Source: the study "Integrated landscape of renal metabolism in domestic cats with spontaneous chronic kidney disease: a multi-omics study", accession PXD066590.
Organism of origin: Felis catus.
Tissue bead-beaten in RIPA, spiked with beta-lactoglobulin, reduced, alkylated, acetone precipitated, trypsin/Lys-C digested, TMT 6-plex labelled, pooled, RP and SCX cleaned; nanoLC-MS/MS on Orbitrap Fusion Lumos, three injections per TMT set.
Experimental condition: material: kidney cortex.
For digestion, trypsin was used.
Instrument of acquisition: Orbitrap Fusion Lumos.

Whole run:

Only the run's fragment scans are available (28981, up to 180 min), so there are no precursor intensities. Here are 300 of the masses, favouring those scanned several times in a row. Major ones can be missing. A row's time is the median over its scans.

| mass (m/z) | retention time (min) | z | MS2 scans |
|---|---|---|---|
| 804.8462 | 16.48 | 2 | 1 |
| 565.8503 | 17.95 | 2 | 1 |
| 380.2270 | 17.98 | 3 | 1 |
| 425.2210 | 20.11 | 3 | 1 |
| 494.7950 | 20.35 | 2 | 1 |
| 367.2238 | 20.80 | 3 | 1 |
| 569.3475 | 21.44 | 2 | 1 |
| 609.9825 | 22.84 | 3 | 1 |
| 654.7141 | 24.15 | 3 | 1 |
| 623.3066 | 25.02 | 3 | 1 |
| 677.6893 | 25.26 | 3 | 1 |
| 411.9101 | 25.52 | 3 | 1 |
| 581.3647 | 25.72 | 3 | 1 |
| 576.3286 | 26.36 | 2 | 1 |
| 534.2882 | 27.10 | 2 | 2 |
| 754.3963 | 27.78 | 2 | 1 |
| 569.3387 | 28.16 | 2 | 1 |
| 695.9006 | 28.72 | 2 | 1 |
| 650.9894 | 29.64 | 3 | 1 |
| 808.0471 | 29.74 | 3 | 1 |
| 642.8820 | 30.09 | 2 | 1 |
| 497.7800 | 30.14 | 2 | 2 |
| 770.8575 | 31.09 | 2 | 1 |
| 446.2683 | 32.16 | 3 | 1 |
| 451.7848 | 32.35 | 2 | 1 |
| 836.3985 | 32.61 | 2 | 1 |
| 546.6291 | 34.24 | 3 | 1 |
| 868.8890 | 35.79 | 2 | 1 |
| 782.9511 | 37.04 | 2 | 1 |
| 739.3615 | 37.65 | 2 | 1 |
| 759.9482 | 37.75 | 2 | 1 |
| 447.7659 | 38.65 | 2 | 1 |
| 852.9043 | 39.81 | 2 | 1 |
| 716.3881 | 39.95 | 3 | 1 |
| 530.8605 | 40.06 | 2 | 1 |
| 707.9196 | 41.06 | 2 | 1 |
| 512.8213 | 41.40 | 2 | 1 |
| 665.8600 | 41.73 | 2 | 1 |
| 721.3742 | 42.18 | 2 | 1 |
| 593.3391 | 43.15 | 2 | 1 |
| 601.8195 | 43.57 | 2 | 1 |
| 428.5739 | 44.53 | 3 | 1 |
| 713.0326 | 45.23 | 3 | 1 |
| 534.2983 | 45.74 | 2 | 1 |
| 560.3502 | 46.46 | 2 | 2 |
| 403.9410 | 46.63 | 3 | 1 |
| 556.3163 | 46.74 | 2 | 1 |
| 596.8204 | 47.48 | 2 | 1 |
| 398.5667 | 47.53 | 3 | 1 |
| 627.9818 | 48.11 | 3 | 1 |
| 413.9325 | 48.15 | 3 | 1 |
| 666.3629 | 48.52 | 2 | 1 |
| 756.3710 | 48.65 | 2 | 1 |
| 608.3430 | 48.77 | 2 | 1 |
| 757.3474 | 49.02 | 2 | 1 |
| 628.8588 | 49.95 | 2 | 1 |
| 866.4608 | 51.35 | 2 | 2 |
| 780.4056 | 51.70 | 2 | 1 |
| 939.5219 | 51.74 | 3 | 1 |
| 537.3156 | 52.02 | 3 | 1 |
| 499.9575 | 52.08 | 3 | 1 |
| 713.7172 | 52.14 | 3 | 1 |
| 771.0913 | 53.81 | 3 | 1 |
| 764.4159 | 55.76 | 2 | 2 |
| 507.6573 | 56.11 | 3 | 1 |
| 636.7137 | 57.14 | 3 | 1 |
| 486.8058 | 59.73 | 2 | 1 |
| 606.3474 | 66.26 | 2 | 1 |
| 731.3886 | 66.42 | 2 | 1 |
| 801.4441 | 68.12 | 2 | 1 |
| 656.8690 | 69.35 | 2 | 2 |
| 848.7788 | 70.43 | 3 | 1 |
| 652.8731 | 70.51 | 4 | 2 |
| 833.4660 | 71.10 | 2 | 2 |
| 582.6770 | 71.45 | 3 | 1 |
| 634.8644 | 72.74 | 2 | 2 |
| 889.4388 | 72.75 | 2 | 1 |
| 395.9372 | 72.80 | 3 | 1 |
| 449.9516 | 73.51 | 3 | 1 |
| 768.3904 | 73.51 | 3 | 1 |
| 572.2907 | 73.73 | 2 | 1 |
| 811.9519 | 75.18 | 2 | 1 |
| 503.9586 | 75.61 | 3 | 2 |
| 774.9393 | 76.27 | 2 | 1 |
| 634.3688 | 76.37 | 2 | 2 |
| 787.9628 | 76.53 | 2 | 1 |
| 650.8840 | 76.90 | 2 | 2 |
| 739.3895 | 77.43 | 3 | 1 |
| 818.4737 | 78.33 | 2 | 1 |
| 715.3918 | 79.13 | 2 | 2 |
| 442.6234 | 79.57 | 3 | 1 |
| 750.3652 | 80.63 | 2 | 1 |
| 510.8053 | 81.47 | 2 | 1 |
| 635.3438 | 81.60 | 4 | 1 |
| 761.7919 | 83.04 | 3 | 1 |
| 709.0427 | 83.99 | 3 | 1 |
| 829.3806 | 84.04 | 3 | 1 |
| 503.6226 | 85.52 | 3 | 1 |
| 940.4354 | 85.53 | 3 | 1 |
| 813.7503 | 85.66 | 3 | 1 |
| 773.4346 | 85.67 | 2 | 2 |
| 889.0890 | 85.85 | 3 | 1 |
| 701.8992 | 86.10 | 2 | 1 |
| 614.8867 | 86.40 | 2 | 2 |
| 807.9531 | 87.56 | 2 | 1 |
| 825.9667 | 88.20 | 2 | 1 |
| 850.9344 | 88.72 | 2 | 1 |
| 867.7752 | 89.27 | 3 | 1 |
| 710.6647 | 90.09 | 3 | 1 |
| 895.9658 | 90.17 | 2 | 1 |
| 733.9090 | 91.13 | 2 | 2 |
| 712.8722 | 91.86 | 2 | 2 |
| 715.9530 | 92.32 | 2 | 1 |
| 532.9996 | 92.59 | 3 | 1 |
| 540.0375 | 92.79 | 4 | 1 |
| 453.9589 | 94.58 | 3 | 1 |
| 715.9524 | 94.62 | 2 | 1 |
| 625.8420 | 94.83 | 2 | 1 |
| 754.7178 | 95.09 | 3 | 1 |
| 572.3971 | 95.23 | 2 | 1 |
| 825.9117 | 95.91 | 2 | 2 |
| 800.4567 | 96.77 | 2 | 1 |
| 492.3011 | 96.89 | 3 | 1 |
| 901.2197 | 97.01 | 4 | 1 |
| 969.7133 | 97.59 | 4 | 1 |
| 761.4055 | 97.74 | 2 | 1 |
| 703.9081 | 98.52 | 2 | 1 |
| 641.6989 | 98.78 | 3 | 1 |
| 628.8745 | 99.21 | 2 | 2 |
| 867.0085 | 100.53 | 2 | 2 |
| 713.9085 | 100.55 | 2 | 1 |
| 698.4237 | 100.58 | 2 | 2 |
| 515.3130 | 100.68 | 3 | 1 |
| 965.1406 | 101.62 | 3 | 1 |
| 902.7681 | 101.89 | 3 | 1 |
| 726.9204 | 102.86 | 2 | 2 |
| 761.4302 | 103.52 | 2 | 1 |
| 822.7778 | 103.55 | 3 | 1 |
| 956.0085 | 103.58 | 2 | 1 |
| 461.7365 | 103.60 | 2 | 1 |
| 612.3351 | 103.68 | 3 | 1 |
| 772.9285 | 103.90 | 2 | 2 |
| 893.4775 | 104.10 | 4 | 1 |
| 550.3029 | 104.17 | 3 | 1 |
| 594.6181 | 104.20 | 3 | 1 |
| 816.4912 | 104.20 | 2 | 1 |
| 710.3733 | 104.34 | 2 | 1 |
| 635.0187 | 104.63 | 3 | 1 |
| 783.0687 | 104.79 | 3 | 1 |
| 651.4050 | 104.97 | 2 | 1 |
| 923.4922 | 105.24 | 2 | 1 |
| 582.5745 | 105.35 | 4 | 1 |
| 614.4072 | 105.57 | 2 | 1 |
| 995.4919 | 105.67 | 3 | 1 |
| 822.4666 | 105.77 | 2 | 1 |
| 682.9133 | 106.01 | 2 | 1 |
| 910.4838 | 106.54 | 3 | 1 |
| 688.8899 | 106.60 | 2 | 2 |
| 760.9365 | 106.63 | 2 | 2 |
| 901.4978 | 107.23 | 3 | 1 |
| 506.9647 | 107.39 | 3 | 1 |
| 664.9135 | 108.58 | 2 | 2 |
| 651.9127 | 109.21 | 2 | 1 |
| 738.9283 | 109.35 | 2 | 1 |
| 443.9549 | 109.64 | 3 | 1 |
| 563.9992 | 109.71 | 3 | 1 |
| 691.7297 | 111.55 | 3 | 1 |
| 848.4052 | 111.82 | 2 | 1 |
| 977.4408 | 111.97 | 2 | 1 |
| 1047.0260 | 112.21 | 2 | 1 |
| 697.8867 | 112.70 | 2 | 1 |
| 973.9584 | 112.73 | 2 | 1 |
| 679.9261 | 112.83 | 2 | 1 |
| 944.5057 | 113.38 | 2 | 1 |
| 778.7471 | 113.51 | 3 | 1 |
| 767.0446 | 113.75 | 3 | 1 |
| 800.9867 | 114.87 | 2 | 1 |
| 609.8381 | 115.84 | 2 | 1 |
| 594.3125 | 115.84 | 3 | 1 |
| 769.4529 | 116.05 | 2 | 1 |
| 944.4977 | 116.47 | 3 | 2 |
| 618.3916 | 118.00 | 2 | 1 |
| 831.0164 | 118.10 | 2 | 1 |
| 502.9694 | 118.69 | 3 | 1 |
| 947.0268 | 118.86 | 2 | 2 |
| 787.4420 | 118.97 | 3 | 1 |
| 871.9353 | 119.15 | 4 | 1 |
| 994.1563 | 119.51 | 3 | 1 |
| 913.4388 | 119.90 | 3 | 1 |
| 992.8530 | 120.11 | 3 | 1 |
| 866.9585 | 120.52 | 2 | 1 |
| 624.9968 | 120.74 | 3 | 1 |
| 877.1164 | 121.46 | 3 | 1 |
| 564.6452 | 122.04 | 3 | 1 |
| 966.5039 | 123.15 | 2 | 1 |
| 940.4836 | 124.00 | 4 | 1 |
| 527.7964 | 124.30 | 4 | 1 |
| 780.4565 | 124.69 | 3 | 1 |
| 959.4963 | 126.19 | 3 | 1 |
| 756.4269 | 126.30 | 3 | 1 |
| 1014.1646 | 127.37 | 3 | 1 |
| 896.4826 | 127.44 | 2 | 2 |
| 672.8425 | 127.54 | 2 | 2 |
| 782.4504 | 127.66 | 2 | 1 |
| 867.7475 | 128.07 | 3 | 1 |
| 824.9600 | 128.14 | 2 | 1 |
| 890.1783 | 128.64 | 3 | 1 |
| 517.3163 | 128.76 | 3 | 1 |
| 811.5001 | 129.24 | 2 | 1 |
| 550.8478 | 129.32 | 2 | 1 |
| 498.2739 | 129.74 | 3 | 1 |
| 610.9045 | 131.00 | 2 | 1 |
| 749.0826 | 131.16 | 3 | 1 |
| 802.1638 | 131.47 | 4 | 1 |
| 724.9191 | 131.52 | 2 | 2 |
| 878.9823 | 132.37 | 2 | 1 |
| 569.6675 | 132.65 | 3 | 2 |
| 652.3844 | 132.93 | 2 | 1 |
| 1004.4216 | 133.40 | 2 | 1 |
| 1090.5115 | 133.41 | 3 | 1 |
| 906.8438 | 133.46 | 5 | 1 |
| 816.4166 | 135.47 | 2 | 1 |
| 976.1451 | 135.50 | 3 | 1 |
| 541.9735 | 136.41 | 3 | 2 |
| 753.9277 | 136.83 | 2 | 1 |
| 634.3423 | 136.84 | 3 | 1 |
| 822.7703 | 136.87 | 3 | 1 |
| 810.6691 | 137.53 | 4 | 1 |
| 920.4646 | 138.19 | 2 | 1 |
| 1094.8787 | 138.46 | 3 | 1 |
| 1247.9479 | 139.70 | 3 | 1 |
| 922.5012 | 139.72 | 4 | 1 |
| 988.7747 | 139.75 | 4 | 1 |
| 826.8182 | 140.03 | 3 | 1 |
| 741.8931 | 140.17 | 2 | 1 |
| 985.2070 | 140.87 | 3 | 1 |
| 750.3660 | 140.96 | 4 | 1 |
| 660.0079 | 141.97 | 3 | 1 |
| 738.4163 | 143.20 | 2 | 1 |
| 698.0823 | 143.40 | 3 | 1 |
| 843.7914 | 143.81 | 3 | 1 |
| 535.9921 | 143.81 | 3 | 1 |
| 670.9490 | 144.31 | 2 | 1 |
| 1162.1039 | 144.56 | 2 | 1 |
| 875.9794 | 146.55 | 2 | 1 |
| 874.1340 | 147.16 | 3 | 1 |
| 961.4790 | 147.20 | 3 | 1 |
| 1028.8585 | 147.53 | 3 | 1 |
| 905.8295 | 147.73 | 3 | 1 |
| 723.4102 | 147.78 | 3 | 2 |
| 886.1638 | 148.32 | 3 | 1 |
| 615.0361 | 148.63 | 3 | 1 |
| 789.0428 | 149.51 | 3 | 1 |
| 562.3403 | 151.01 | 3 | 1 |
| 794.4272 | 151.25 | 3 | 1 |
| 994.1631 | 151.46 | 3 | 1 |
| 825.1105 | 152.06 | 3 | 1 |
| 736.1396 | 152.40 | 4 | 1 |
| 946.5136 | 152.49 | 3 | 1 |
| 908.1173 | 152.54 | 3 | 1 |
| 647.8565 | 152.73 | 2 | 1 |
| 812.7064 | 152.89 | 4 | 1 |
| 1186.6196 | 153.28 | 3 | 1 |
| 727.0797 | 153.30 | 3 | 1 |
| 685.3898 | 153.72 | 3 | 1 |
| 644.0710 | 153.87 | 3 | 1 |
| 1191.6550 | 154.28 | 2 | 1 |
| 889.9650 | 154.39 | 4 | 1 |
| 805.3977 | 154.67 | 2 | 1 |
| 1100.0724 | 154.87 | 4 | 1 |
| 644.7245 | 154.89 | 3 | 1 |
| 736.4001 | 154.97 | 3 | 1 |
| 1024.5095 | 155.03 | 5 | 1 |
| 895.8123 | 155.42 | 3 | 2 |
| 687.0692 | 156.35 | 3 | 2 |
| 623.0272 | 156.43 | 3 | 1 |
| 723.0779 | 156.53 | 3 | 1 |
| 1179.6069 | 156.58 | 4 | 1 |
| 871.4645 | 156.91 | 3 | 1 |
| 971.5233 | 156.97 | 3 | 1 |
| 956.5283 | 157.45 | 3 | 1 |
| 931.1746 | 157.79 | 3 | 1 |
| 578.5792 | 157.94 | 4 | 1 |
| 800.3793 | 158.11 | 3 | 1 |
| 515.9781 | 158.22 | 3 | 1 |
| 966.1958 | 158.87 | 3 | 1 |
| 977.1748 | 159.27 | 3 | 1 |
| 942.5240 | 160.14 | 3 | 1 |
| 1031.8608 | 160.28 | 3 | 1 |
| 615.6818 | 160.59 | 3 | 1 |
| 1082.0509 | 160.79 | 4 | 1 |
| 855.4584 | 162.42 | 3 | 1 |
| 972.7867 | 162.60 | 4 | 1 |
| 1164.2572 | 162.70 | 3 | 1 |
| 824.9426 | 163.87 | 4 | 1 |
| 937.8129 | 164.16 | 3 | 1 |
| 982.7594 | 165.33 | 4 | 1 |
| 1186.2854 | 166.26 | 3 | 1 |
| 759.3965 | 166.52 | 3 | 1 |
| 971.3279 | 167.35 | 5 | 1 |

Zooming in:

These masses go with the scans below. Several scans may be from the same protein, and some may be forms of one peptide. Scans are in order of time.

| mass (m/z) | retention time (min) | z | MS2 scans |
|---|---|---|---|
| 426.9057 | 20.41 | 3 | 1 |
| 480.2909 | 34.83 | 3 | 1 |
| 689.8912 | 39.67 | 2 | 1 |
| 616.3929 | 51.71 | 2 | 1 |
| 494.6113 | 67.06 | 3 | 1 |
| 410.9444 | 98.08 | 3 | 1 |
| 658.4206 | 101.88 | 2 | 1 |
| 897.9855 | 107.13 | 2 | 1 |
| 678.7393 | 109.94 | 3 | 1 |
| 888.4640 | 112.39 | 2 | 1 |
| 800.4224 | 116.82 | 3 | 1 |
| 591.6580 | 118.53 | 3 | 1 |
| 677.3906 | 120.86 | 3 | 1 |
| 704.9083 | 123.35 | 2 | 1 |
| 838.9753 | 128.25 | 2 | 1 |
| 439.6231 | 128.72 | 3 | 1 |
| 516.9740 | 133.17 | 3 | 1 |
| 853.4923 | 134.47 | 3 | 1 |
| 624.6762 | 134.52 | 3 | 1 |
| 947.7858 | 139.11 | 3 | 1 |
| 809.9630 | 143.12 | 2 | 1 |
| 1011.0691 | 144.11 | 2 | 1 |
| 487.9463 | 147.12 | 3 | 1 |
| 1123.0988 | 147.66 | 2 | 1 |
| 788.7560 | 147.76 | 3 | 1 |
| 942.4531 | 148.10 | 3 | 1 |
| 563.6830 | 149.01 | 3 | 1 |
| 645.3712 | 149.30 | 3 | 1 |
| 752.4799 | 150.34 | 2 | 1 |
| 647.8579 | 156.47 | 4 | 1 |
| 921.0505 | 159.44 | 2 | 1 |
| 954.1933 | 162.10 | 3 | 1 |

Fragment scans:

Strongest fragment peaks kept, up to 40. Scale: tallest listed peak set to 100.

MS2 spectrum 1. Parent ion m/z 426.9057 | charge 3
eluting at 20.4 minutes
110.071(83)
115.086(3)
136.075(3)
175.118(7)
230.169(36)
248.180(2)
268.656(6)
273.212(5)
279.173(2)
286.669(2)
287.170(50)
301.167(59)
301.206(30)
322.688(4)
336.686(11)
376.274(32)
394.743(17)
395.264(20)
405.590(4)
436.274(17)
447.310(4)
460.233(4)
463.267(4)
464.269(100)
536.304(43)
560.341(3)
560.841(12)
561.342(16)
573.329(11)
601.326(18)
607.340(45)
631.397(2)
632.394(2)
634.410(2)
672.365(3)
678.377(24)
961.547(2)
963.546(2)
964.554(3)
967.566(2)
Assigned peaks:
464.27  b2
110.07  immonium H
301.17  b3 2+
607.34  y3
536.30  y2
230.17  whole tag
376.27  y1
301.21  b1
678.38  y4
601.33  b3
436.27  a2
573.33  a3
336.69  b4 2+
268.66  y2 2+
273.21  a1
136.08  immonium Y
672.37  b4
Best match: (+229.16)-AYHAAC(+57.02)K(+229.16)
Reliability: high

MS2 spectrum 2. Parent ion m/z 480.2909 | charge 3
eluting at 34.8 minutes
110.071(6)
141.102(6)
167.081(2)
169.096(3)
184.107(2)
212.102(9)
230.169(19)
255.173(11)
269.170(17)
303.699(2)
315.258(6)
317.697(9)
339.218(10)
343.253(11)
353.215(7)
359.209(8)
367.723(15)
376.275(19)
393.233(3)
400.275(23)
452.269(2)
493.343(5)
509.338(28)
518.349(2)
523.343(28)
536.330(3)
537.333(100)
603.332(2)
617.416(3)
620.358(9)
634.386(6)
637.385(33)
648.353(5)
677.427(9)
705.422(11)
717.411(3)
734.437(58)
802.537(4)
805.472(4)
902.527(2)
Assigned peaks:
537.33  b3
734.44  y4
637.39  y3
523.34  y2
509.34  a3
400.28  b2
376.28  y1
230.17  whole tag
269.17  b3 2+
367.72  y4 2+
343.25  b1
705.42  b5
212.10  int PN
677.43  a5
620.36  y3-NH3
317.70  b4 2+
359.21  y4-NH3 2+
353.22  b5 2+
315.26  a1
634.39  b4
141.10  int PA-CO
110.07  immonium H
805.47  y5
717.41  y4-NH3
169.10  int PA
184.11  int PN-CO
902.53  y6
Best match: (+229.16)-IGHPAPNFK(+229.16)
Reliability: high

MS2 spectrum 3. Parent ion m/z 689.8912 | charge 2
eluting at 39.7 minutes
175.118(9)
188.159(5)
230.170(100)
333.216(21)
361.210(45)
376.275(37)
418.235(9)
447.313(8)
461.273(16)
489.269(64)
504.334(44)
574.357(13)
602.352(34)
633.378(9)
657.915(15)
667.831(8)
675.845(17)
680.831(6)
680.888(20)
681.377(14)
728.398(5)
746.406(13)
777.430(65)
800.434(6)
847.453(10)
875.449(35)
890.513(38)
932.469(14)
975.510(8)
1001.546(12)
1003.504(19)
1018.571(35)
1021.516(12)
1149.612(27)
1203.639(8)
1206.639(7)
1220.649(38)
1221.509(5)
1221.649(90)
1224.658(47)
Assigned peaks:
230.17  whole tag
777.43  y6
489.27  b2
361.21  b1
504.33  y3
890.51  y7
376.28  y1
1018.57  y8
875.45  b6
602.35  b3
333.22  a1
680.89  parent-H2O 2+
1003.50  b8
461.27  a2
932.47  b7
681.38  parent-NH3 2+
574.36  a3
746.41  b5
1001.55  y8-NH3
847.45  a6
633.38  y4
975.51  a8
447.31  y2
728.40  b5-H2O
Best match: (+229.16)-MQLSGEGAK(+229.16)
Reliability: high

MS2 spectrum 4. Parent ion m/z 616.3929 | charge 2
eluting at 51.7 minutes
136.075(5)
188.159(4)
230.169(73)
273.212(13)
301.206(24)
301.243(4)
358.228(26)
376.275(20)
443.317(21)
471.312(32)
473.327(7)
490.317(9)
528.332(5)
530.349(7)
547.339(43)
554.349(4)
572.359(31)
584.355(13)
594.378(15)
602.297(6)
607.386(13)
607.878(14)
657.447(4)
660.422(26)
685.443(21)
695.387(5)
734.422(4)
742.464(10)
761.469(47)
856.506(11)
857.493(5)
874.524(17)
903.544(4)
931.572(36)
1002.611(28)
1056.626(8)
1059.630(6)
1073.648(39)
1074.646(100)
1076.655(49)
Assigned peaks:
230.17  whole tag
761.47  y5
547.34  y3
931.57  y7
471.31  b3
572.36  b4
660.42  y4
358.23  b2
301.21  b1
685.44  b5
443.32  a3
376.28  y1
607.88  parent-NH3 2+
607.39  parent-H2O 2+
273.21  a1
856.51  b7
742.46  b6
490.32  y2
657.45  a5
554.35  b4-H2O
Best match: (+229.16)-AGITLGNK(+229.16)
Reliability: high

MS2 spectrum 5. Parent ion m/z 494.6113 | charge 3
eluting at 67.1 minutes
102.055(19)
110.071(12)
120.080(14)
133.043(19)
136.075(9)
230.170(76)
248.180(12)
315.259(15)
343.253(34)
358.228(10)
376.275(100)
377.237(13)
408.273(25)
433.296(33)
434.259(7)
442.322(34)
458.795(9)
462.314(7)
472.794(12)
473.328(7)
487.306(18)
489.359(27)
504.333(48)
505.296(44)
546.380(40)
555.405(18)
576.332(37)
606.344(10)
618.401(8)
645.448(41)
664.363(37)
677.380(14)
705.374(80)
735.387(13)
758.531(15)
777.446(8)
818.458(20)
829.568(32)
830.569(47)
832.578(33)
Assigned peaks:
376.28  y1
705.37  b4
230.17  whole tag
504.33  y2
505.30  b2
664.36  y3
576.33  b3
818.46  b5
133.04  immonium C(cam)
102.06  immonium E
487.31  y2-NH3
120.08  immonium F
677.38  a4
377.24  b1
777.45  y4
Best match: (+229.16)-FQAELC(+57.02)QK(+229.16)
Reliability: high

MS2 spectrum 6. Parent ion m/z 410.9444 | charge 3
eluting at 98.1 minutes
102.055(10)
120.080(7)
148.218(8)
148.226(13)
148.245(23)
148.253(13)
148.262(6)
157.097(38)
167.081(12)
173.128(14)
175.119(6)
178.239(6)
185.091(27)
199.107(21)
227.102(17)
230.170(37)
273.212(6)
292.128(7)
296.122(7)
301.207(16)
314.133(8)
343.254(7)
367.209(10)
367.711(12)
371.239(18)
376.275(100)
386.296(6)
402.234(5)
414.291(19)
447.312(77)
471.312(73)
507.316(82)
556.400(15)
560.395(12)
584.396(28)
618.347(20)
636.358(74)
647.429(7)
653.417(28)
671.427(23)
Assigned peaks:
376.28  y1
447.31  y2
471.31  b3
230.17  whole tag
584.40  b4
653.42  b5-H2O
671.43  b5
414.29  b2
301.21  b1
556.40  a4
560.40  y3
647.43  y4
386.30  a2
273.21  a1
Best match: (+229.16)-AIGISLAK(+229.16)
Reliability: high

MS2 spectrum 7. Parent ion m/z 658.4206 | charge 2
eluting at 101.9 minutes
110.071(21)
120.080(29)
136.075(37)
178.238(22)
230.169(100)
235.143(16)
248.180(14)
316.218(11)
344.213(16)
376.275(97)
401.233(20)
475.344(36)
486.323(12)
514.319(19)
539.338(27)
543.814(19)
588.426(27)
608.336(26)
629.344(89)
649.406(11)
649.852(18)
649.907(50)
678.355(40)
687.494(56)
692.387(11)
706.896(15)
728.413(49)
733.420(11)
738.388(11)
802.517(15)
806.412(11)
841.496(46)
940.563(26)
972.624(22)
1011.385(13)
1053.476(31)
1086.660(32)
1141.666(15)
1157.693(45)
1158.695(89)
Assigned peaks:
230.17  whole tag
376.28  y1
629.34  b4
687.49  y4
649.91  parent-NH3 2+
728.41  b5
841.50  b6
475.34  y2
588.43  y3
940.56  b7
972.62  y7
401.23  b2
514.32  b3
344.21  b1
802.52  y5
486.32  a3
316.22  a1
Best match: (+229.16)-NGLDVLVK(+229.16)
Reliability: high

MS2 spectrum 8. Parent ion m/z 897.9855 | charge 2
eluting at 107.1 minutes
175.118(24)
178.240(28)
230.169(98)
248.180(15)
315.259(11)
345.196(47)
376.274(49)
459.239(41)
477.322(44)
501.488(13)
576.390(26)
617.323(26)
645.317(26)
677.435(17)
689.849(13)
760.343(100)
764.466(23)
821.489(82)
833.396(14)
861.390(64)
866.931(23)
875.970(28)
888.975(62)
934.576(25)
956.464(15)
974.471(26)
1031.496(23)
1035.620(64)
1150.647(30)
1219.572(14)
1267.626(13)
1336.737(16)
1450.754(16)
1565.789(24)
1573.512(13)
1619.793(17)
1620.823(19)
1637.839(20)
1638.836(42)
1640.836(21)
Assigned peaks:
760.34  b4
230.17  whole tag
821.49  y6
1035.62  y8
861.39  b5
888.98  parent-H2O 2+
376.27  y1
345.20  b1
477.32  y2
459.24  b2
1150.65  y9
645.32  b3
974.47  b6
576.39  y3
617.32  a3
934.58  y7
1031.50  b7
764.47  y5
677.44  y4
1336.74  y10
1450.75  y11
956.46  b6-H2O
1219.57  b9
833.40  a5
Best match: (+229.16)-DNWDTLGSTVTK(+229.16)
Reliability: high

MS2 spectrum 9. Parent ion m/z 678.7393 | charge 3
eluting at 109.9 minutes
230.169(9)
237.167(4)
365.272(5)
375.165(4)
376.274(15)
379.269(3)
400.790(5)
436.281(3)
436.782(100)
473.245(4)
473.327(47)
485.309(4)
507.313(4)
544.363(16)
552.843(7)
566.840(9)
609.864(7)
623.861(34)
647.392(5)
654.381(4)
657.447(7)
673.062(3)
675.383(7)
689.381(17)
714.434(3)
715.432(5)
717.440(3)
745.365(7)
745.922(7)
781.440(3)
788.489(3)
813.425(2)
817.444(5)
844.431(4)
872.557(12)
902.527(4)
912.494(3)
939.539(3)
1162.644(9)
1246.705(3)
Assigned peaks:
436.78  b4 2+
473.33  y2
623.86  b7 2+
689.38  b8 2+
544.36  y3
376.27  y1
872.56  b4
1162.64  y8
230.17  whole tag
566.84  b6 2+
745.92  b9 2+
657.45  y4
902.53  y6
375.17  int PYN
485.31  b5 2+
237.17  y2 2+
673.06  parent-NH3 3+
1246.71  b7
379.27  b3 2+
788.49  y5
781.44  b10 2+
Best match: (+229.16)-K(+229.16)GLDPYNMLAPK(+229.16)
Reliability: high

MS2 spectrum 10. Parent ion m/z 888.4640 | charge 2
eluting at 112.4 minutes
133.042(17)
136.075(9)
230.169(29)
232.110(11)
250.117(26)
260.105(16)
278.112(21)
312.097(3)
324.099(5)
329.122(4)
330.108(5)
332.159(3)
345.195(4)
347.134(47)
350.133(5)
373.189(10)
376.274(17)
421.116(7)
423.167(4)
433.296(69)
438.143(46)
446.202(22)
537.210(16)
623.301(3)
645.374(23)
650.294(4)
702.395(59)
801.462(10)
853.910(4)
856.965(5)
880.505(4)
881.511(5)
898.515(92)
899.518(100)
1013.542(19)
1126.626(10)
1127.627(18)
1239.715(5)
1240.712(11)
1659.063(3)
Assigned peaks:
899.52  y7 isotope
898.52  y7
433.30  y2
702.40  y5
438.14  b3
230.17  whole tag
250.12  a2
645.37  y4
278.11  b2
1013.54  y8
133.04  immonium C(cam)
376.27  y1
260.11  b2-H2O
537.21  b4
373.19  int C(+57.02)VI
801.46  y6
1126.63  y9
136.08  immonium Y
421.12  b3-NH3
324.10  int YC(+57.02)
1239.72  y10
423.17  int YC(+57.02)V
880.51  y7-H2O
650.29  b5
Best match: NYC(+57.02)VILDPVGPDGK(+229.16)
Reliability: high

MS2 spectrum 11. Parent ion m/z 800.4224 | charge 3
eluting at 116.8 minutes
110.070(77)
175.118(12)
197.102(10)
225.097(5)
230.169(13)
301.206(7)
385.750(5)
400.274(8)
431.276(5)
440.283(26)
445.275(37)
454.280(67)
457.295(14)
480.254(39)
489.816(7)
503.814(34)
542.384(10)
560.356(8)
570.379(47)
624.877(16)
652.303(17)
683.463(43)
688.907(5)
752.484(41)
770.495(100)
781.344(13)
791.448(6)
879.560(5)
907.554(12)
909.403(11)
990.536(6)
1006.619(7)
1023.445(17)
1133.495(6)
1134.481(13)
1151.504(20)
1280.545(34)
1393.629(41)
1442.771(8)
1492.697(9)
Assigned peaks:
770.50  b6
110.07  immonium H
454.28  b7 2+
570.38  b4
683.46  b5
1393.63  y12
752.48  b6-H2O
480.25  y4
445.28  b7-H2O 2+
503.81  b8 2+
1280.55  y11
1151.50  y10
652.30  y6
1023.45  y9
624.88  b10 2+
457.30  b3
781.34  y7
230.17  whole tag
1134.48  y10-NH3
907.55  b7
175.12  y1
909.40  y8
542.38  a4
197.10  int SH-CO
1492.70  y13
560.36  b9 2+
400.27  b2
301.21  b1
1006.62  b8
1133.50  y10-H2O
688.91  b11 2+
879.56  a7
225.10  int SH
Best match: (+229.16)-AVGLISHVLEQNQEGDAAYR
Reliability: high

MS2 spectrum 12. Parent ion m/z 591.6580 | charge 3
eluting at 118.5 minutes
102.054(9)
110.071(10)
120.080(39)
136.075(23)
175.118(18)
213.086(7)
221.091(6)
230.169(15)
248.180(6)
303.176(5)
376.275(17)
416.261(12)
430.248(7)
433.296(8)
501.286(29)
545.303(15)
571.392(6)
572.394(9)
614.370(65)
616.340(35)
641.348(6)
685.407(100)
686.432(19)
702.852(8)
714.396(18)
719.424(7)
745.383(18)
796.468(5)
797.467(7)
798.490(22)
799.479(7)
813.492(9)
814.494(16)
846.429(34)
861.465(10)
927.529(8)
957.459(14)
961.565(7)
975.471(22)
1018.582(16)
Assigned peaks:
685.41  b5
614.37  b4
616.34  y5
846.43  y7
501.29  b3
975.47  y8
798.49  b6
175.12  y1
745.38  y6
545.30  y4
230.17  whole tag
957.46  y8-H2O
416.26  y3
102.05  immonium E
927.53  b7
430.25  b2
303.18  y2
Best match: (+229.16)-AEALAIETEAELQR
Reliability: high

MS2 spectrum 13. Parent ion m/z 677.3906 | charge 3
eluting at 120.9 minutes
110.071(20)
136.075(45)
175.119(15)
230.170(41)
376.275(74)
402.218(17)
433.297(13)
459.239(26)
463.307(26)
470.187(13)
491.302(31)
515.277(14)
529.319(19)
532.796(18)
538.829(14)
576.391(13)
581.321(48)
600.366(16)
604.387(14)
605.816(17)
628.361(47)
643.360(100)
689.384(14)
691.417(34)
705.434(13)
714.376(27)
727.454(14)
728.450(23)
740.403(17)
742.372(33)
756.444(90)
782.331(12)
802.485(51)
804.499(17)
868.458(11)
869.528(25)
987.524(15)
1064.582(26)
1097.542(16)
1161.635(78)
Assigned peaks:
643.36  b4
756.44  b5
1161.64  y10
581.32  y10 2+
230.17  whole tag
1064.58  y9
869.53  b6
728.45  a5
110.07  immonium H
529.32  b3
532.80  y9 2+
740.40  y6
175.12  y1
868.46  y7
Best match: (+229.16)-AVENLIPPVQHSLLDR
Reliability: high

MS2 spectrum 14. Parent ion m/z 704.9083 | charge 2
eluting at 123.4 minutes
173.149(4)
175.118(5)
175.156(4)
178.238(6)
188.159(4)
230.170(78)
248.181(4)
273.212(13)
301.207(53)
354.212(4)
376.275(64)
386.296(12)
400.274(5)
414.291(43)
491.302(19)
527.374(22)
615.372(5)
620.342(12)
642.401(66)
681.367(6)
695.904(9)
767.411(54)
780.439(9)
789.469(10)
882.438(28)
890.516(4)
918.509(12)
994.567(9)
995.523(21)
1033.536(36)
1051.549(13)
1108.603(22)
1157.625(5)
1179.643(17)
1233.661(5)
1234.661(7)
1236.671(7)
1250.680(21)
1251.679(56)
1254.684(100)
Assigned peaks:
230.17  whole tag
642.40  b4
376.28  y1
767.41  y4
301.21  b1
414.29  b2
1033.54  b7
882.44  y5
527.37  b3
1108.60  y7
995.52  y6
491.30  y2
273.21  a1
386.30  a2
918.51  b6
620.34  y3
789.47  b5
695.90  parent-H2O 2+
890.52  a6
Best match: (+229.16)-ALLDFEDK(+229.16)
Reliability: high

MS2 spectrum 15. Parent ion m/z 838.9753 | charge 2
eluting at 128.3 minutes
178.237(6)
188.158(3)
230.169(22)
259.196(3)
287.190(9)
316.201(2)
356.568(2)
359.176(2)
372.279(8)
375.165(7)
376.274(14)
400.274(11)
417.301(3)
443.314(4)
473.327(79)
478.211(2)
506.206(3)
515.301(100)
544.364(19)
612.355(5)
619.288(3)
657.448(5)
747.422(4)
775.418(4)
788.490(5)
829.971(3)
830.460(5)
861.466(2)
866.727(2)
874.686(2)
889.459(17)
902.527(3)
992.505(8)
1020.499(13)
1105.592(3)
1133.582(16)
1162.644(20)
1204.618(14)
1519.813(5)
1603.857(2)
Relative to scan 9, the neutral mass is about 357.26 Da lighter. The peaks in common include scan 9's y1, y2, y3, y4, y5, y6 and y8. Shifted by that mass: that scan's b4 to 515.30 (b3 here), b7 to 889.46 (b6 here).
Assigned peaks:
515.30  b3
473.33  y2
230.17  whole tag
1162.64  y8
544.36  y3
889.46  b6
1133.58  b8
1204.62  b9
376.27  y1
1020.50  b7
400.27  b2
287.19  b1
372.28  a2
992.51  a7
375.17  int PYN
612.36  b4
657.45  y4
830.46  parent-NH3 2+
788.49  y5
775.42  b5
747.42  a5
619.29  int PYNML
902.53  y6
259.20  a1
506.21  int PYNM
1105.59  a8
829.97  parent-H2O 2+
861.47  a6
359.18  int NML
Best match: (+229.16)-GLDPYNMLAPK(+229.16)
Reliability: high

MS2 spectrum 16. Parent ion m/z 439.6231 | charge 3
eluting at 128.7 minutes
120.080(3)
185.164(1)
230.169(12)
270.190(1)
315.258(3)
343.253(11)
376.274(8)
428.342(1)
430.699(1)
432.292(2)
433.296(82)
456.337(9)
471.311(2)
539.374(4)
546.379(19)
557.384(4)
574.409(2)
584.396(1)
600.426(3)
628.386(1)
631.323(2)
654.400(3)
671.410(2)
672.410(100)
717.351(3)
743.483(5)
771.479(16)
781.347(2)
Assigned peaks:
672.41  b4
433.30  y2
546.38  y3
771.48  b5
230.17  whole tag
343.25  b1
456.34  b2
376.27  y1
743.48  a5
539.37  b3-H2O
557.38  b3
654.40  b4-H2O
315.26  a1
428.34  a2
Best match: (+229.16)-LLTDVIGK(+229.16)
Reliability: high

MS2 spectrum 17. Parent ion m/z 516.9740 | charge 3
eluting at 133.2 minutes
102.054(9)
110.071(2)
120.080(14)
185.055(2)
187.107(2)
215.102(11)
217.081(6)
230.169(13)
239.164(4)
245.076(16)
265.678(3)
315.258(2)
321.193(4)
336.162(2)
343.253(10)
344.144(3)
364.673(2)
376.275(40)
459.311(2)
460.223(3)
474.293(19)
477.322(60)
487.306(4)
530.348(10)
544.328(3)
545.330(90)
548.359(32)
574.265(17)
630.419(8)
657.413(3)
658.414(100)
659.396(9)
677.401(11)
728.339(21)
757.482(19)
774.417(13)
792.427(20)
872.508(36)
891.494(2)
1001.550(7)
Assigned peaks:
658.41  b4
545.33  b3
477.32  y2
376.28  y1
872.51  b6
548.36  y3
792.43  y5
474.29  b2
757.48  b5
245.08  int DE
774.42  y5-H2O
230.17  whole tag
215.10  int VD
677.40  y4
530.35  y3-H2O
343.25  b1
102.05  immonium E
659.40  y4-H2O
630.42  a4
1001.55  b7
217.08  int DE-CO
239.16  y2 2+
265.68  y3-H2O 2+
344.14  int VDE
315.26  a1
891.49  y6
187.11  int VD-CO
459.31  y2-H2O
Best match: (+229.16)-LMAIVDEATK(+229.16)
Reliability: high

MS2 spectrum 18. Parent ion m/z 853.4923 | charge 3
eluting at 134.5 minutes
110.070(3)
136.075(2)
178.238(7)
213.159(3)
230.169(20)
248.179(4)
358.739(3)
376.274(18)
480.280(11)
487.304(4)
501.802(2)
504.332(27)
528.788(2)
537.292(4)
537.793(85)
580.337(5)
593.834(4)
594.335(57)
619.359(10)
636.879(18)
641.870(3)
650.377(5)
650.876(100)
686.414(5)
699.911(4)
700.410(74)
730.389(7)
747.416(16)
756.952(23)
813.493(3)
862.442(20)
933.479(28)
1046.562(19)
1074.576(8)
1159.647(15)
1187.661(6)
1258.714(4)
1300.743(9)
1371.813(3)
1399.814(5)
Assigned peaks:
650.88  b7 2+
537.79  b5 2+
700.41  b8 2+
594.34  b6 2+
933.48  y6
504.33  y2
756.95  b9 2+
862.44  y5
230.17  whole tag
1046.56  y7
376.27  y1
747.42  y4
1159.65  y8
480.28  b4 2+
619.36  y3
1300.74  b7
1074.58  b5
730.39  y4-NH3
1187.66  b6
1399.81  b8
1258.71  y9
487.30  y2-NH3
1371.81  a8
213.16  int LV
813.49  b10 2+
641.87  b7-H2O 2+
358.74  b2 2+
528.79  b5-H2O 2+
Best match: (+229.16)-K(+229.16)EQDDLLVLLADQDQK(+229.16)
Reliability: high

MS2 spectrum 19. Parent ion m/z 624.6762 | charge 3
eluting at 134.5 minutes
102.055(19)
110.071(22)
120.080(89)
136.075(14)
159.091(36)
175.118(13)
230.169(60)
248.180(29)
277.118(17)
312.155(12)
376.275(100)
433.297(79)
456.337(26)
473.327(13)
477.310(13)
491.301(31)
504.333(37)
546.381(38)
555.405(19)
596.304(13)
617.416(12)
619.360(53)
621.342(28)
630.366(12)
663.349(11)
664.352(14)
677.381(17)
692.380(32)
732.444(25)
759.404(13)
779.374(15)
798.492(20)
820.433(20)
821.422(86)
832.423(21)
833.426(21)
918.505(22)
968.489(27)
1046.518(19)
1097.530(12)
Assigned peaks:
376.28  y1
120.08  immonium F
821.42  b5
433.30  y2
230.17  whole tag
546.38  y3
692.38  b4
621.34  b3
968.49  b6
102.06  immonium E
277.12  int Q(+0.98)F
136.08  immonium Y
617.42  y4
1097.53  b7
Best match: (+229.16)-EYVAQ(+0.98)FEASALGK(+229.16)
Reliability: high

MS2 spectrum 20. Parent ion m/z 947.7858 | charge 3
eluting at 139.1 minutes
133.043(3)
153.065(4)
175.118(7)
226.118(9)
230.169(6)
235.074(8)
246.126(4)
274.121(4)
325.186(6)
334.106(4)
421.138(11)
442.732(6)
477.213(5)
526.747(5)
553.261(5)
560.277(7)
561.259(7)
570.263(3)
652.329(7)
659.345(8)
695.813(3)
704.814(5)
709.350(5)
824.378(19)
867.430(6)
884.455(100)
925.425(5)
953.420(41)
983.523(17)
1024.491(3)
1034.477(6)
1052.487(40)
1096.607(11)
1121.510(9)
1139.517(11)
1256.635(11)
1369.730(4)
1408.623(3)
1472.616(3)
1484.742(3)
Assigned peaks:
884.46  y8
953.42  b6
1052.49  b7
824.38  b5
983.52  y9
1096.61  y10
1256.64  y11
421.14  int SM(+15.99)AD
1139.52  b8
226.12  int PQ
1121.51  b8-H2O
235.07  int SM(+15.99)
659.35  y6
652.33  b3
560.28  y5
175.12  y1
867.43  y8-NH3
325.19  int VPQ
442.73  y8 2+
1034.48  b7-H2O
230.17  whole tag
709.35  b4
925.43  a6
553.26  b2
246.13  int LC(+57.02)-CO
334.11  int M(+15.99)AD
274.12  int LC(+57.02)
1369.73  y12
1024.49  a7
1408.62  b11-CH4SO
133.04  immonium C(cam)
1484.74  y13
1472.62  b11
Best match: (+229.16)-YC(+57.02)VGDEVSM(+15.99)ADLC(+57.02)LVPQVANAER
Reliability: high

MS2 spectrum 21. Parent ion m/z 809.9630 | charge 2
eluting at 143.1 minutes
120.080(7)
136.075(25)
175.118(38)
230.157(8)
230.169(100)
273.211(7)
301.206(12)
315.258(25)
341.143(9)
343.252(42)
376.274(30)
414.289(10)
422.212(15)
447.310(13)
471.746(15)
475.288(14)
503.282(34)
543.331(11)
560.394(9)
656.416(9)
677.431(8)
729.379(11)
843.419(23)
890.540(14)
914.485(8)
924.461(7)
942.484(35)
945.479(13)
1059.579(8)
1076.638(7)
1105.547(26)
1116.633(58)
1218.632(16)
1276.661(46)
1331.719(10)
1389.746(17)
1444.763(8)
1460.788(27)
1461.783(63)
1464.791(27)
Assigned peaks:
230.17  whole tag
1116.63  y9
1276.66  y10
343.25  b1
175.12  y1
942.48  b6
503.28  b2
1105.55  b7
136.08  immonium Y
315.26  a1
843.42  b5
1218.63  b8
475.29  a2
890.54  y7
729.38  b4
1331.72  b9
341.14  int PEN
914.49  a6
677.43  y5
Best match: (+229.16)-LC(+57.02)PENVYLLIR
Reliability: high

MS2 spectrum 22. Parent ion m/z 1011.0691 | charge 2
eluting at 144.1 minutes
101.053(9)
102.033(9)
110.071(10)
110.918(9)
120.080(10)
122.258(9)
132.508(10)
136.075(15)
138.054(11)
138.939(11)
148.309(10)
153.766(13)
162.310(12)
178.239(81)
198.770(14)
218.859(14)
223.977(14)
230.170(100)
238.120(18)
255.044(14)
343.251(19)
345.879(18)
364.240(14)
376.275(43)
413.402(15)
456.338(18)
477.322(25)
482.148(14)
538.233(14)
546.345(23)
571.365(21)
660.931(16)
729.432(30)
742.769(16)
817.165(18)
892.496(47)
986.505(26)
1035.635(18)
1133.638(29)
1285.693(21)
Relative to scan 8, the neutral mass is about 226.17 Da heavier. Recurring here: that scan's y1, y2 and y8. Shifted by that mass: that scan's b1 to 571.37 (b3 here), b4 to 986.51 (b6 here).
Assigned peaks:
230.17  whole tag
376.28  y1
1133.64  y9-NH3
986.51  b6
477.32  y2
571.37  b3
343.25  b1
456.34  b2
1035.64  y8
Best match: (+229.16)-LLDNWDTLGSTVTK(+229.16)
Reliability: fairly high

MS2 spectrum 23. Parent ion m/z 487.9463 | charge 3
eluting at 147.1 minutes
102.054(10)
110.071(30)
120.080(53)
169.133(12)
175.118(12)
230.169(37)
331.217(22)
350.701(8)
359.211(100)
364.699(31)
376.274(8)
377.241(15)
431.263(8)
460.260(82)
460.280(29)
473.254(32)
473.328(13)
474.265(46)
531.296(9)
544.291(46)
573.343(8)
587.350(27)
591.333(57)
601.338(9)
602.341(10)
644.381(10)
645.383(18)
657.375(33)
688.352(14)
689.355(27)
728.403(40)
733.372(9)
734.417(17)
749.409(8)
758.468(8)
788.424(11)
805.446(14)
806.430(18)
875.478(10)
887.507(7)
Assigned peaks:
120.08  immonium F
544.29  b4
474.27  y4
230.17  whole tag
657.38  b5
473.25  b3
587.35  y5
734.42  y6
805.45  y7
175.12  y1
788.42  y7-NH3
102.05  immonium E
875.48  b7
431.26  int FLGL
Best match: (+229.16)-AGN(+0.98)ALAFLGLER
Reliability: low

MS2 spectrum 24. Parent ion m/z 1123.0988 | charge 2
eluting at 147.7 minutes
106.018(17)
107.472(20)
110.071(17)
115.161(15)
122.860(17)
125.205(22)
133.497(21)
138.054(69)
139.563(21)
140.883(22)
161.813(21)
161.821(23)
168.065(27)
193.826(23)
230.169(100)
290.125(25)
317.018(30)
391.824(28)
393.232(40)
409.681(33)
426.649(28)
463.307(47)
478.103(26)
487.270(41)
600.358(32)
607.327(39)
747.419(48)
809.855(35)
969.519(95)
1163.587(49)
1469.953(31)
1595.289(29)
Assigned peaks:
230.17  whole tag
969.52  y6
1163.59  b9
463.31  y2
393.23  b1
607.33  b3
Best match: (+229.16)-YVDGGITNNIPFFDSK(+229.16)
Reliability: fairly high

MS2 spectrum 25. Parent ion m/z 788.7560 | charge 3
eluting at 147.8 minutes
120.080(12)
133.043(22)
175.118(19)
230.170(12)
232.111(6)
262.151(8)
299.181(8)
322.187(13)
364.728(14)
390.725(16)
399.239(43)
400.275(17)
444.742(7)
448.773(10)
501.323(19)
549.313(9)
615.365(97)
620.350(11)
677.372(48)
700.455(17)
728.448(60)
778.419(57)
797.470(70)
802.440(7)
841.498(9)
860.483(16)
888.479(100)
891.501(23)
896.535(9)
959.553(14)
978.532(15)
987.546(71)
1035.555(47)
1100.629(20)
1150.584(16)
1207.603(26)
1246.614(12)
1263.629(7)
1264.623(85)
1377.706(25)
Assigned peaks:
888.48  b6
615.37  b4
1264.62  y13
987.55  b7
728.45  b5
778.42  y7
677.37  y6
1035.56  y10
1207.60  y12
1377.71  y14
891.50  y8
133.04  immonium C(cam)
1100.63  b8
175.12  y1
501.32  b3
400.28  b2
700.46  a5
860.48  a6
1150.58  y11
978.53  y9
959.55  a7
322.19  y2
120.08  immonium F
230.17  whole tag
1246.61  y13-H2O
620.35  y5
549.31  y4
Best match: (+229.16)-GITNLC(+57.02)VIGGDGSLTGANIFR
Reliability: high

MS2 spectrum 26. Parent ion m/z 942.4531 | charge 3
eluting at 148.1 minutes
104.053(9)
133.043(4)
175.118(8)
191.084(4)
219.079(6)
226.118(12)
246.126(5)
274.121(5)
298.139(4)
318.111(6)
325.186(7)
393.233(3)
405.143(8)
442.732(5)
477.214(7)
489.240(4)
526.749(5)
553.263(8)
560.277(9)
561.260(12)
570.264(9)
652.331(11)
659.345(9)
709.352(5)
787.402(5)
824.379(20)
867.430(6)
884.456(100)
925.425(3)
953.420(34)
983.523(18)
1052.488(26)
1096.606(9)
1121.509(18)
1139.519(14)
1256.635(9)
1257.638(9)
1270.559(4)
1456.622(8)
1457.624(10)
Relative to scan 20, this peptide measures about 16.00 Da lighter. Recurring here: scan 20's y1, y5, y6, y8, y8 2+, y9, y10 and y11. Moved by the same mass: scan 20's b11 to 1456.62.
Assigned peaks:
884.46  y8
953.42  b6
1052.49  b7
824.38  b5
1121.51  b8-H2O
983.52  y9
1139.52  b8
226.12  int PQ
652.33  b3
1457.62  b11 isotope
1096.61  y10
1257.64  y11 isotope
104.05  immonium M
659.35  y6
560.28  y5
1256.64  y11
405.14  int SMAD
175.12  y1
553.26  b2
1456.62  b11
325.19  int VPQ
219.08  int SM
318.11  int MAD
867.43  y8-NH3
274.12  int LC(+57.02)
442.73  y8 2+
709.35  b4
246.13  int LC(+57.02)-CO
787.40  y7
191.08  int SM-CO
133.04  immonium C(cam)
1270.56  b9
489.24  y4
393.23  b1
925.43  a6
Best match: (+229.16)-YC(+57.02)VGDEVSMADLC(+57.02)LVPQVANAER
Reliability: high

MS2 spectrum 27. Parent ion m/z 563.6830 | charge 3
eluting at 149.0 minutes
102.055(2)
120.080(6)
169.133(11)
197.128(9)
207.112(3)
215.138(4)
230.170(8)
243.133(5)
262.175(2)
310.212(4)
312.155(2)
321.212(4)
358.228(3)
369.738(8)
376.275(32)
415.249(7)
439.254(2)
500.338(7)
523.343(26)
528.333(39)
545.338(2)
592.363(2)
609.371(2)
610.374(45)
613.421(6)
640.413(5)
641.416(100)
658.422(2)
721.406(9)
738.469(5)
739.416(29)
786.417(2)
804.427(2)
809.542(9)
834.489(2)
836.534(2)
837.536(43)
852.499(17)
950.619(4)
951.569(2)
Assigned peaks:
641.42  b4
610.37  y3
837.54  b6
528.33  b3
376.28  y1
739.42  y4
523.34  y2
852.50  y5
169.13  int PV-CO
809.54  a6
197.13  int PV
721.41  y4-H2O
230.17  whole tag
415.25  b2
500.34  a3
613.42  a4
120.08  immonium F
243.13  int LE
738.47  b5
950.62  b7
215.14  int LE-CO
310.21  int LPV
358.23  b1
834.49  y5-H2O
439.25  int PVLE
592.36  y3-H2O
951.57  y6
262.18  y2 2+
102.06  immonium E
Best match: (+229.16)-QGLLPVLESFK(+229.16)
Reliability: high

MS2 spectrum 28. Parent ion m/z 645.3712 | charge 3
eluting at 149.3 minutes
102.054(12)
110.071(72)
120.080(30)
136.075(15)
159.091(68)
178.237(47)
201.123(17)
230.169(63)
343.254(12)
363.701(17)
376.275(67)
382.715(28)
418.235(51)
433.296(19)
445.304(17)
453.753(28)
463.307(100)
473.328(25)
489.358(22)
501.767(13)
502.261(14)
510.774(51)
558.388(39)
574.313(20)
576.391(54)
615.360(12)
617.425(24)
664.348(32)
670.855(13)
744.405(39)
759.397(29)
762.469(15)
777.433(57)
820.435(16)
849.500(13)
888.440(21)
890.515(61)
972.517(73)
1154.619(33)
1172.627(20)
Assigned peaks:
463.31  y2
972.52  b7
159.09  immonium W
376.28  y1
230.17  whole tag
576.39  y3
744.41  b5
1154.62  b9-H2O
1172.63  b9
201.12  int LS
762.47  y4
849.50  y5
102.05  immonium E
615.36  b4
Best match: (+229.16)-NLGTELDLSWISK(+229.16)
Reliability: high

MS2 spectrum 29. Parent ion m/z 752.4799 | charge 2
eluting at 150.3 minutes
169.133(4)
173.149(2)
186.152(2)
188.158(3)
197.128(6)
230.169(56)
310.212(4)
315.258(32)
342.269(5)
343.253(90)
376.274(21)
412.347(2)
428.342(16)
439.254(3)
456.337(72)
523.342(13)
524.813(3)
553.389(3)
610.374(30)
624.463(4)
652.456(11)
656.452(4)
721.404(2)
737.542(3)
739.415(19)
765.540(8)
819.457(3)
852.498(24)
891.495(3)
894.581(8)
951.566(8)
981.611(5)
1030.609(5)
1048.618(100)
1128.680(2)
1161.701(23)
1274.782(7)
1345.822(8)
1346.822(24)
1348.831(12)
Compared with scan 27, this peptide measures about 185.08 Da lighter. Recurring here: scan 27's y1, y2, y3, y4, y5 and y6. Shifted by that mass: that scan's b3 to 343.25 (b1 here), b4 to 456.34 (b2 here), b5 to 553.39 (b3 here), b6 to 652.46 (b4 here), b7 to 765.54 (b5 here).
Assigned peaks:
1048.62  y7
343.25  b1
456.34  b2
230.17  whole tag
315.26  a1
610.37  y3
852.50  y5
1161.70  y8
376.27  y1
739.42  y4
428.34  a2
523.34  y2
652.46  b4
951.57  y6
894.58  b6
765.54  b5
197.13  int PV
1030.61  y7-H2O
981.61  b7
310.21  int LPV
624.46  a4
169.13  int PV-CO
524.81  y7 2+
553.39  b3
737.54  a5
439.25  int PVLE
721.40  y4-H2O
1128.68  b8
Best match: (+229.16)-LLPVLESFK(+229.16)
Reliability: high

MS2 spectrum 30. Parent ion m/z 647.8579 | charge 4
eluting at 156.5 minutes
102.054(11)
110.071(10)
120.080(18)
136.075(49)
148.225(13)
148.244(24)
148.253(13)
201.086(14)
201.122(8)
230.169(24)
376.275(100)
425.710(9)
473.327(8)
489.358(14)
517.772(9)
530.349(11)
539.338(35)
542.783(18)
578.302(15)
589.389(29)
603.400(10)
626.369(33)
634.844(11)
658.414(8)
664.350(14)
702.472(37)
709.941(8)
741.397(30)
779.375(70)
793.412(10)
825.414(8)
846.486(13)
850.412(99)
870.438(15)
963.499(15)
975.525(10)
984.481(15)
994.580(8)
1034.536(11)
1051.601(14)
Assigned peaks:
376.28  y1
136.08  immonium Y
702.47  b4
589.39  b3
230.17  whole tag
120.08  immonium F
489.36  y2
1051.60  b7
846.49  y6
102.05  immonium E
975.53  y7
603.40  y3
994.58  b6
Best match: (+229.16)-VFLIYEGYEGLVEGGENIK(+229.16) selected as M+1
Reliability: high

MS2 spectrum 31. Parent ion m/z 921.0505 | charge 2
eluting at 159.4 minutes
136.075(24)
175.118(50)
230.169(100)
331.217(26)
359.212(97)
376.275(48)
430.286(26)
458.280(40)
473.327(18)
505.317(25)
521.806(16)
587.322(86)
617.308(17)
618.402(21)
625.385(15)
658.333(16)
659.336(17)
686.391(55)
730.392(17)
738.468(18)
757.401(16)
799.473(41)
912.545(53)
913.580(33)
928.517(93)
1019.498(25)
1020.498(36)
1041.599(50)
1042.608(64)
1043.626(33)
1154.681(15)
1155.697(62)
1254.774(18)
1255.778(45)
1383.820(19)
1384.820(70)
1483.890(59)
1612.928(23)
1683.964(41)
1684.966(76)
Assigned peaks:
230.17  whole tag
359.21  b1
928.52  b6
587.32  b3
1042.61  b7 isotope
1155.70  y10
686.39  b4
175.12  y1
1041.60  b7
799.47  b5
458.28  b2
913.58  y8
430.29  a2
331.22  a1
1383.82  y12
1254.77  y11
1154.68  b8
Best match: (+229.16)-EVEVLEIIQATVIR
Reliability: high

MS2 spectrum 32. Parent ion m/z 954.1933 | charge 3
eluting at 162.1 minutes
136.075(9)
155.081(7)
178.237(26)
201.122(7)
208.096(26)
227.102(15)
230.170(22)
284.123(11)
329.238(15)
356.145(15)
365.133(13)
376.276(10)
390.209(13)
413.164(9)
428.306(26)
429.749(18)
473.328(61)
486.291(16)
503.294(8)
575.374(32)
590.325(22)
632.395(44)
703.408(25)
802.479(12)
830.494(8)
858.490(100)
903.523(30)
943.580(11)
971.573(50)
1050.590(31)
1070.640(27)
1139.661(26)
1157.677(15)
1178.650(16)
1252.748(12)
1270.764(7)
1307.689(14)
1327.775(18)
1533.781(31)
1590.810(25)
Assigned peaks:
858.49  b6
971.57  b7
632.40  b4
575.37  b3
1050.59  y10
1533.78  y14
903.52  y9
1070.64  b8
428.31  b2
1139.66  b9-H2O
1590.81  y15
703.41  y7
590.33  y6
230.17  whole tag
1327.78  b11
1178.65  y11
227.10  int PE
329.24  b1
356.15  int PEE
1157.68  b9
1307.69  y12
390.21  y4
1252.75  b10-H2O
802.48  y8
284.12  int GPE
943.58  a7
413.16  int GPEE
503.29  y5
830.49  a6
201.12  int SL
1270.76  b10
155.08  int GP
Best match: (+229.16)-VVFGPELVSLGPEEQFTVLSLSAGR
Reliability: high

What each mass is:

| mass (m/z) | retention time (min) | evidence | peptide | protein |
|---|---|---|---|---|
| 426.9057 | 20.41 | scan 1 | (+229.16)-AYHAAC(+57.02)K(+229.16) | PACSIN2 |
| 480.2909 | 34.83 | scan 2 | (+229.16)-IGHPAPNFK(+229.16) | PRDX1 |
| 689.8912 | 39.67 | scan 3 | (+229.16)-MQLSGEGAK(+229.16) | SLC25A11 |
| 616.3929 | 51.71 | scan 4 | (+229.16)-AGITLGNK(+229.16) | SORD |
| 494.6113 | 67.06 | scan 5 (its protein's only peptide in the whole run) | (+229.16)-FQAELC(+57.02)QK(+229.16) | Solute carrier organic anion transporter family member (A0ABI7XVV3) (rests on one peptide) |
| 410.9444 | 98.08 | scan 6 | (+229.16)-AIGISLAK(+229.16) | AUH |
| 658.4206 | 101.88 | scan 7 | (+229.16)-NGLDVLVK(+229.16) | SLC25A11 |
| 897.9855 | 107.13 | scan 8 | (+229.16)-DNWDTLGSTVTK(+229.16) | APOA1 |
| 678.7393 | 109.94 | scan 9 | (+229.16)-K(+229.16)GLDPYNMLAPK(+229.16) | COX5B |
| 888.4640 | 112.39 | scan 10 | NYC(+57.02)VILDPVGPDGK(+229.16) | MVP |
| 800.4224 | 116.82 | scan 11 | (+229.16)-AVGLISHVLEQNQEGDAAYR | AUH |
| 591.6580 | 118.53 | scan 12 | (+229.16)-AEALAIETEAELQR | MVP |
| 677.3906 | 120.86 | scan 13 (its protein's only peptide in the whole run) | (+229.16)-AVENLIPPVQHSLLDR | WDR7 (rests on one peptide) |
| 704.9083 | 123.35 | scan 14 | (+229.16)-ALLDFEDK(+229.16) | MVP |
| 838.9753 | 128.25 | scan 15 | (+229.16)-GLDPYNMLAPK(+229.16) | COX5B |
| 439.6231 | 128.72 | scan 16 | (+229.16)-LLTDVIGK(+229.16) | ACMSD |
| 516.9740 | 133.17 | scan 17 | (+229.16)-LMAIVDEATK(+229.16) | APOA1 |
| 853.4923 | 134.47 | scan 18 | (+229.16)-K(+229.16)EQDDLLVLLADQDQK(+229.16) | USO1 |
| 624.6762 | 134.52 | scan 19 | (+229.16)-EYVAQ(+0.98)FEASALGK(+229.16) | APOA1 |
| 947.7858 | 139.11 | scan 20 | (+229.16)-YC(+57.02)VGDEVSM(+15.99)ADLC(+57.02)LVPQVANAER | GSTZ1 |
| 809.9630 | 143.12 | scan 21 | (+229.16)-LC(+57.02)PENVYLLIR | MMP23B |
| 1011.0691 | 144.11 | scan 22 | (+229.16)-LLDNWDTLGSTVTK(+229.16) | APOA1 |
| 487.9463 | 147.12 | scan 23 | (+229.16)-AGN(+0.98)ALAFLGLER (uncertain) | ACMSD, if the peptide is right |
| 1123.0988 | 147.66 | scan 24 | (+229.16)-YVDGGITNNIPFFDSK(+229.16) | MMP23B |
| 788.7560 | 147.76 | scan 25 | (+229.16)-GITNLC(+57.02)VIGGDGSLTGANIFR | PFKL |
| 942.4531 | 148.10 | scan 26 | (+229.16)-YC(+57.02)VGDEVSMADLC(+57.02)LVPQVANAER | GSTZ1 |
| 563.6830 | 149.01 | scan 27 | (+229.16)-QGLLPVLESFK(+229.16) | APOA1 |
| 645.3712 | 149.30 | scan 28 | (+229.16)-NLGTELDLSWISK(+229.16) | DERA |
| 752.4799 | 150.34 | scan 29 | (+229.16)-LLPVLESFK(+229.16) | APOA1 |
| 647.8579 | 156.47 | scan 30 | (+229.16)-VFLIYEGYEGLVEGGENIK(+229.16) selected as M+1 | PFKL |
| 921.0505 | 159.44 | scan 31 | (+229.16)-EVEVLEIIQATVIR | MVP |
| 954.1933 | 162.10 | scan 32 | (+229.16)-VVFGPELVSLGPEEQFTVLSLSAGR | MVP |

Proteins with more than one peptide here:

- Scans 3 and 7: 2 peptides of Solute carrier family 25 member 11 (SLC25A11, A0ABI7ZTA8). These scans cover residues 49-57 and 261-268 of its 314 residues.
- Scans 6 and 11: 2 peptides of AU RNA binding methylglutaconyl-CoA hydratase (AUH, A0ABI7WX74). These scans cover residues 227-234 and 250-269 of its 339 residues.
- Scans 8, 17, 19, 22, 27 and 29: 6 peptides of Apolipoprotein A-I (APOA1, A0ABI7YH13). These scans cover residues 101-113, 119-132, 289-299 and 302-311 of its 316 residues.
- Scans 9 and 15: 2 peptides of Cytochrome c oxidase subunit 5B, mitochondrial (COX5B, A0ABI7XDT4). These scans cover residues 57-68 of its 129 residues.
- Scans 10, 12, 14, 31 and 32: 5 peptides of Major vault protein (MVP, A0ABI7ZBV4). These scans cover residues 125-132, 156-169, 280-293, 480-504 and 748-761 of its 890 residues.
- Scans 21 and 24: 2 peptides of PNPLA domain-containing protein (MMP23B, A0ABI7YDC0). These scans cover residues 304-319 and 354-364 of its 596 residues.
- Scans 25 and 30: 2 peptides of ATP-dependent 6-phosphofructokinase (PFKL, A0ABI7XWV2). These scans cover residues 48-66 and 109-129 of its 817 residues.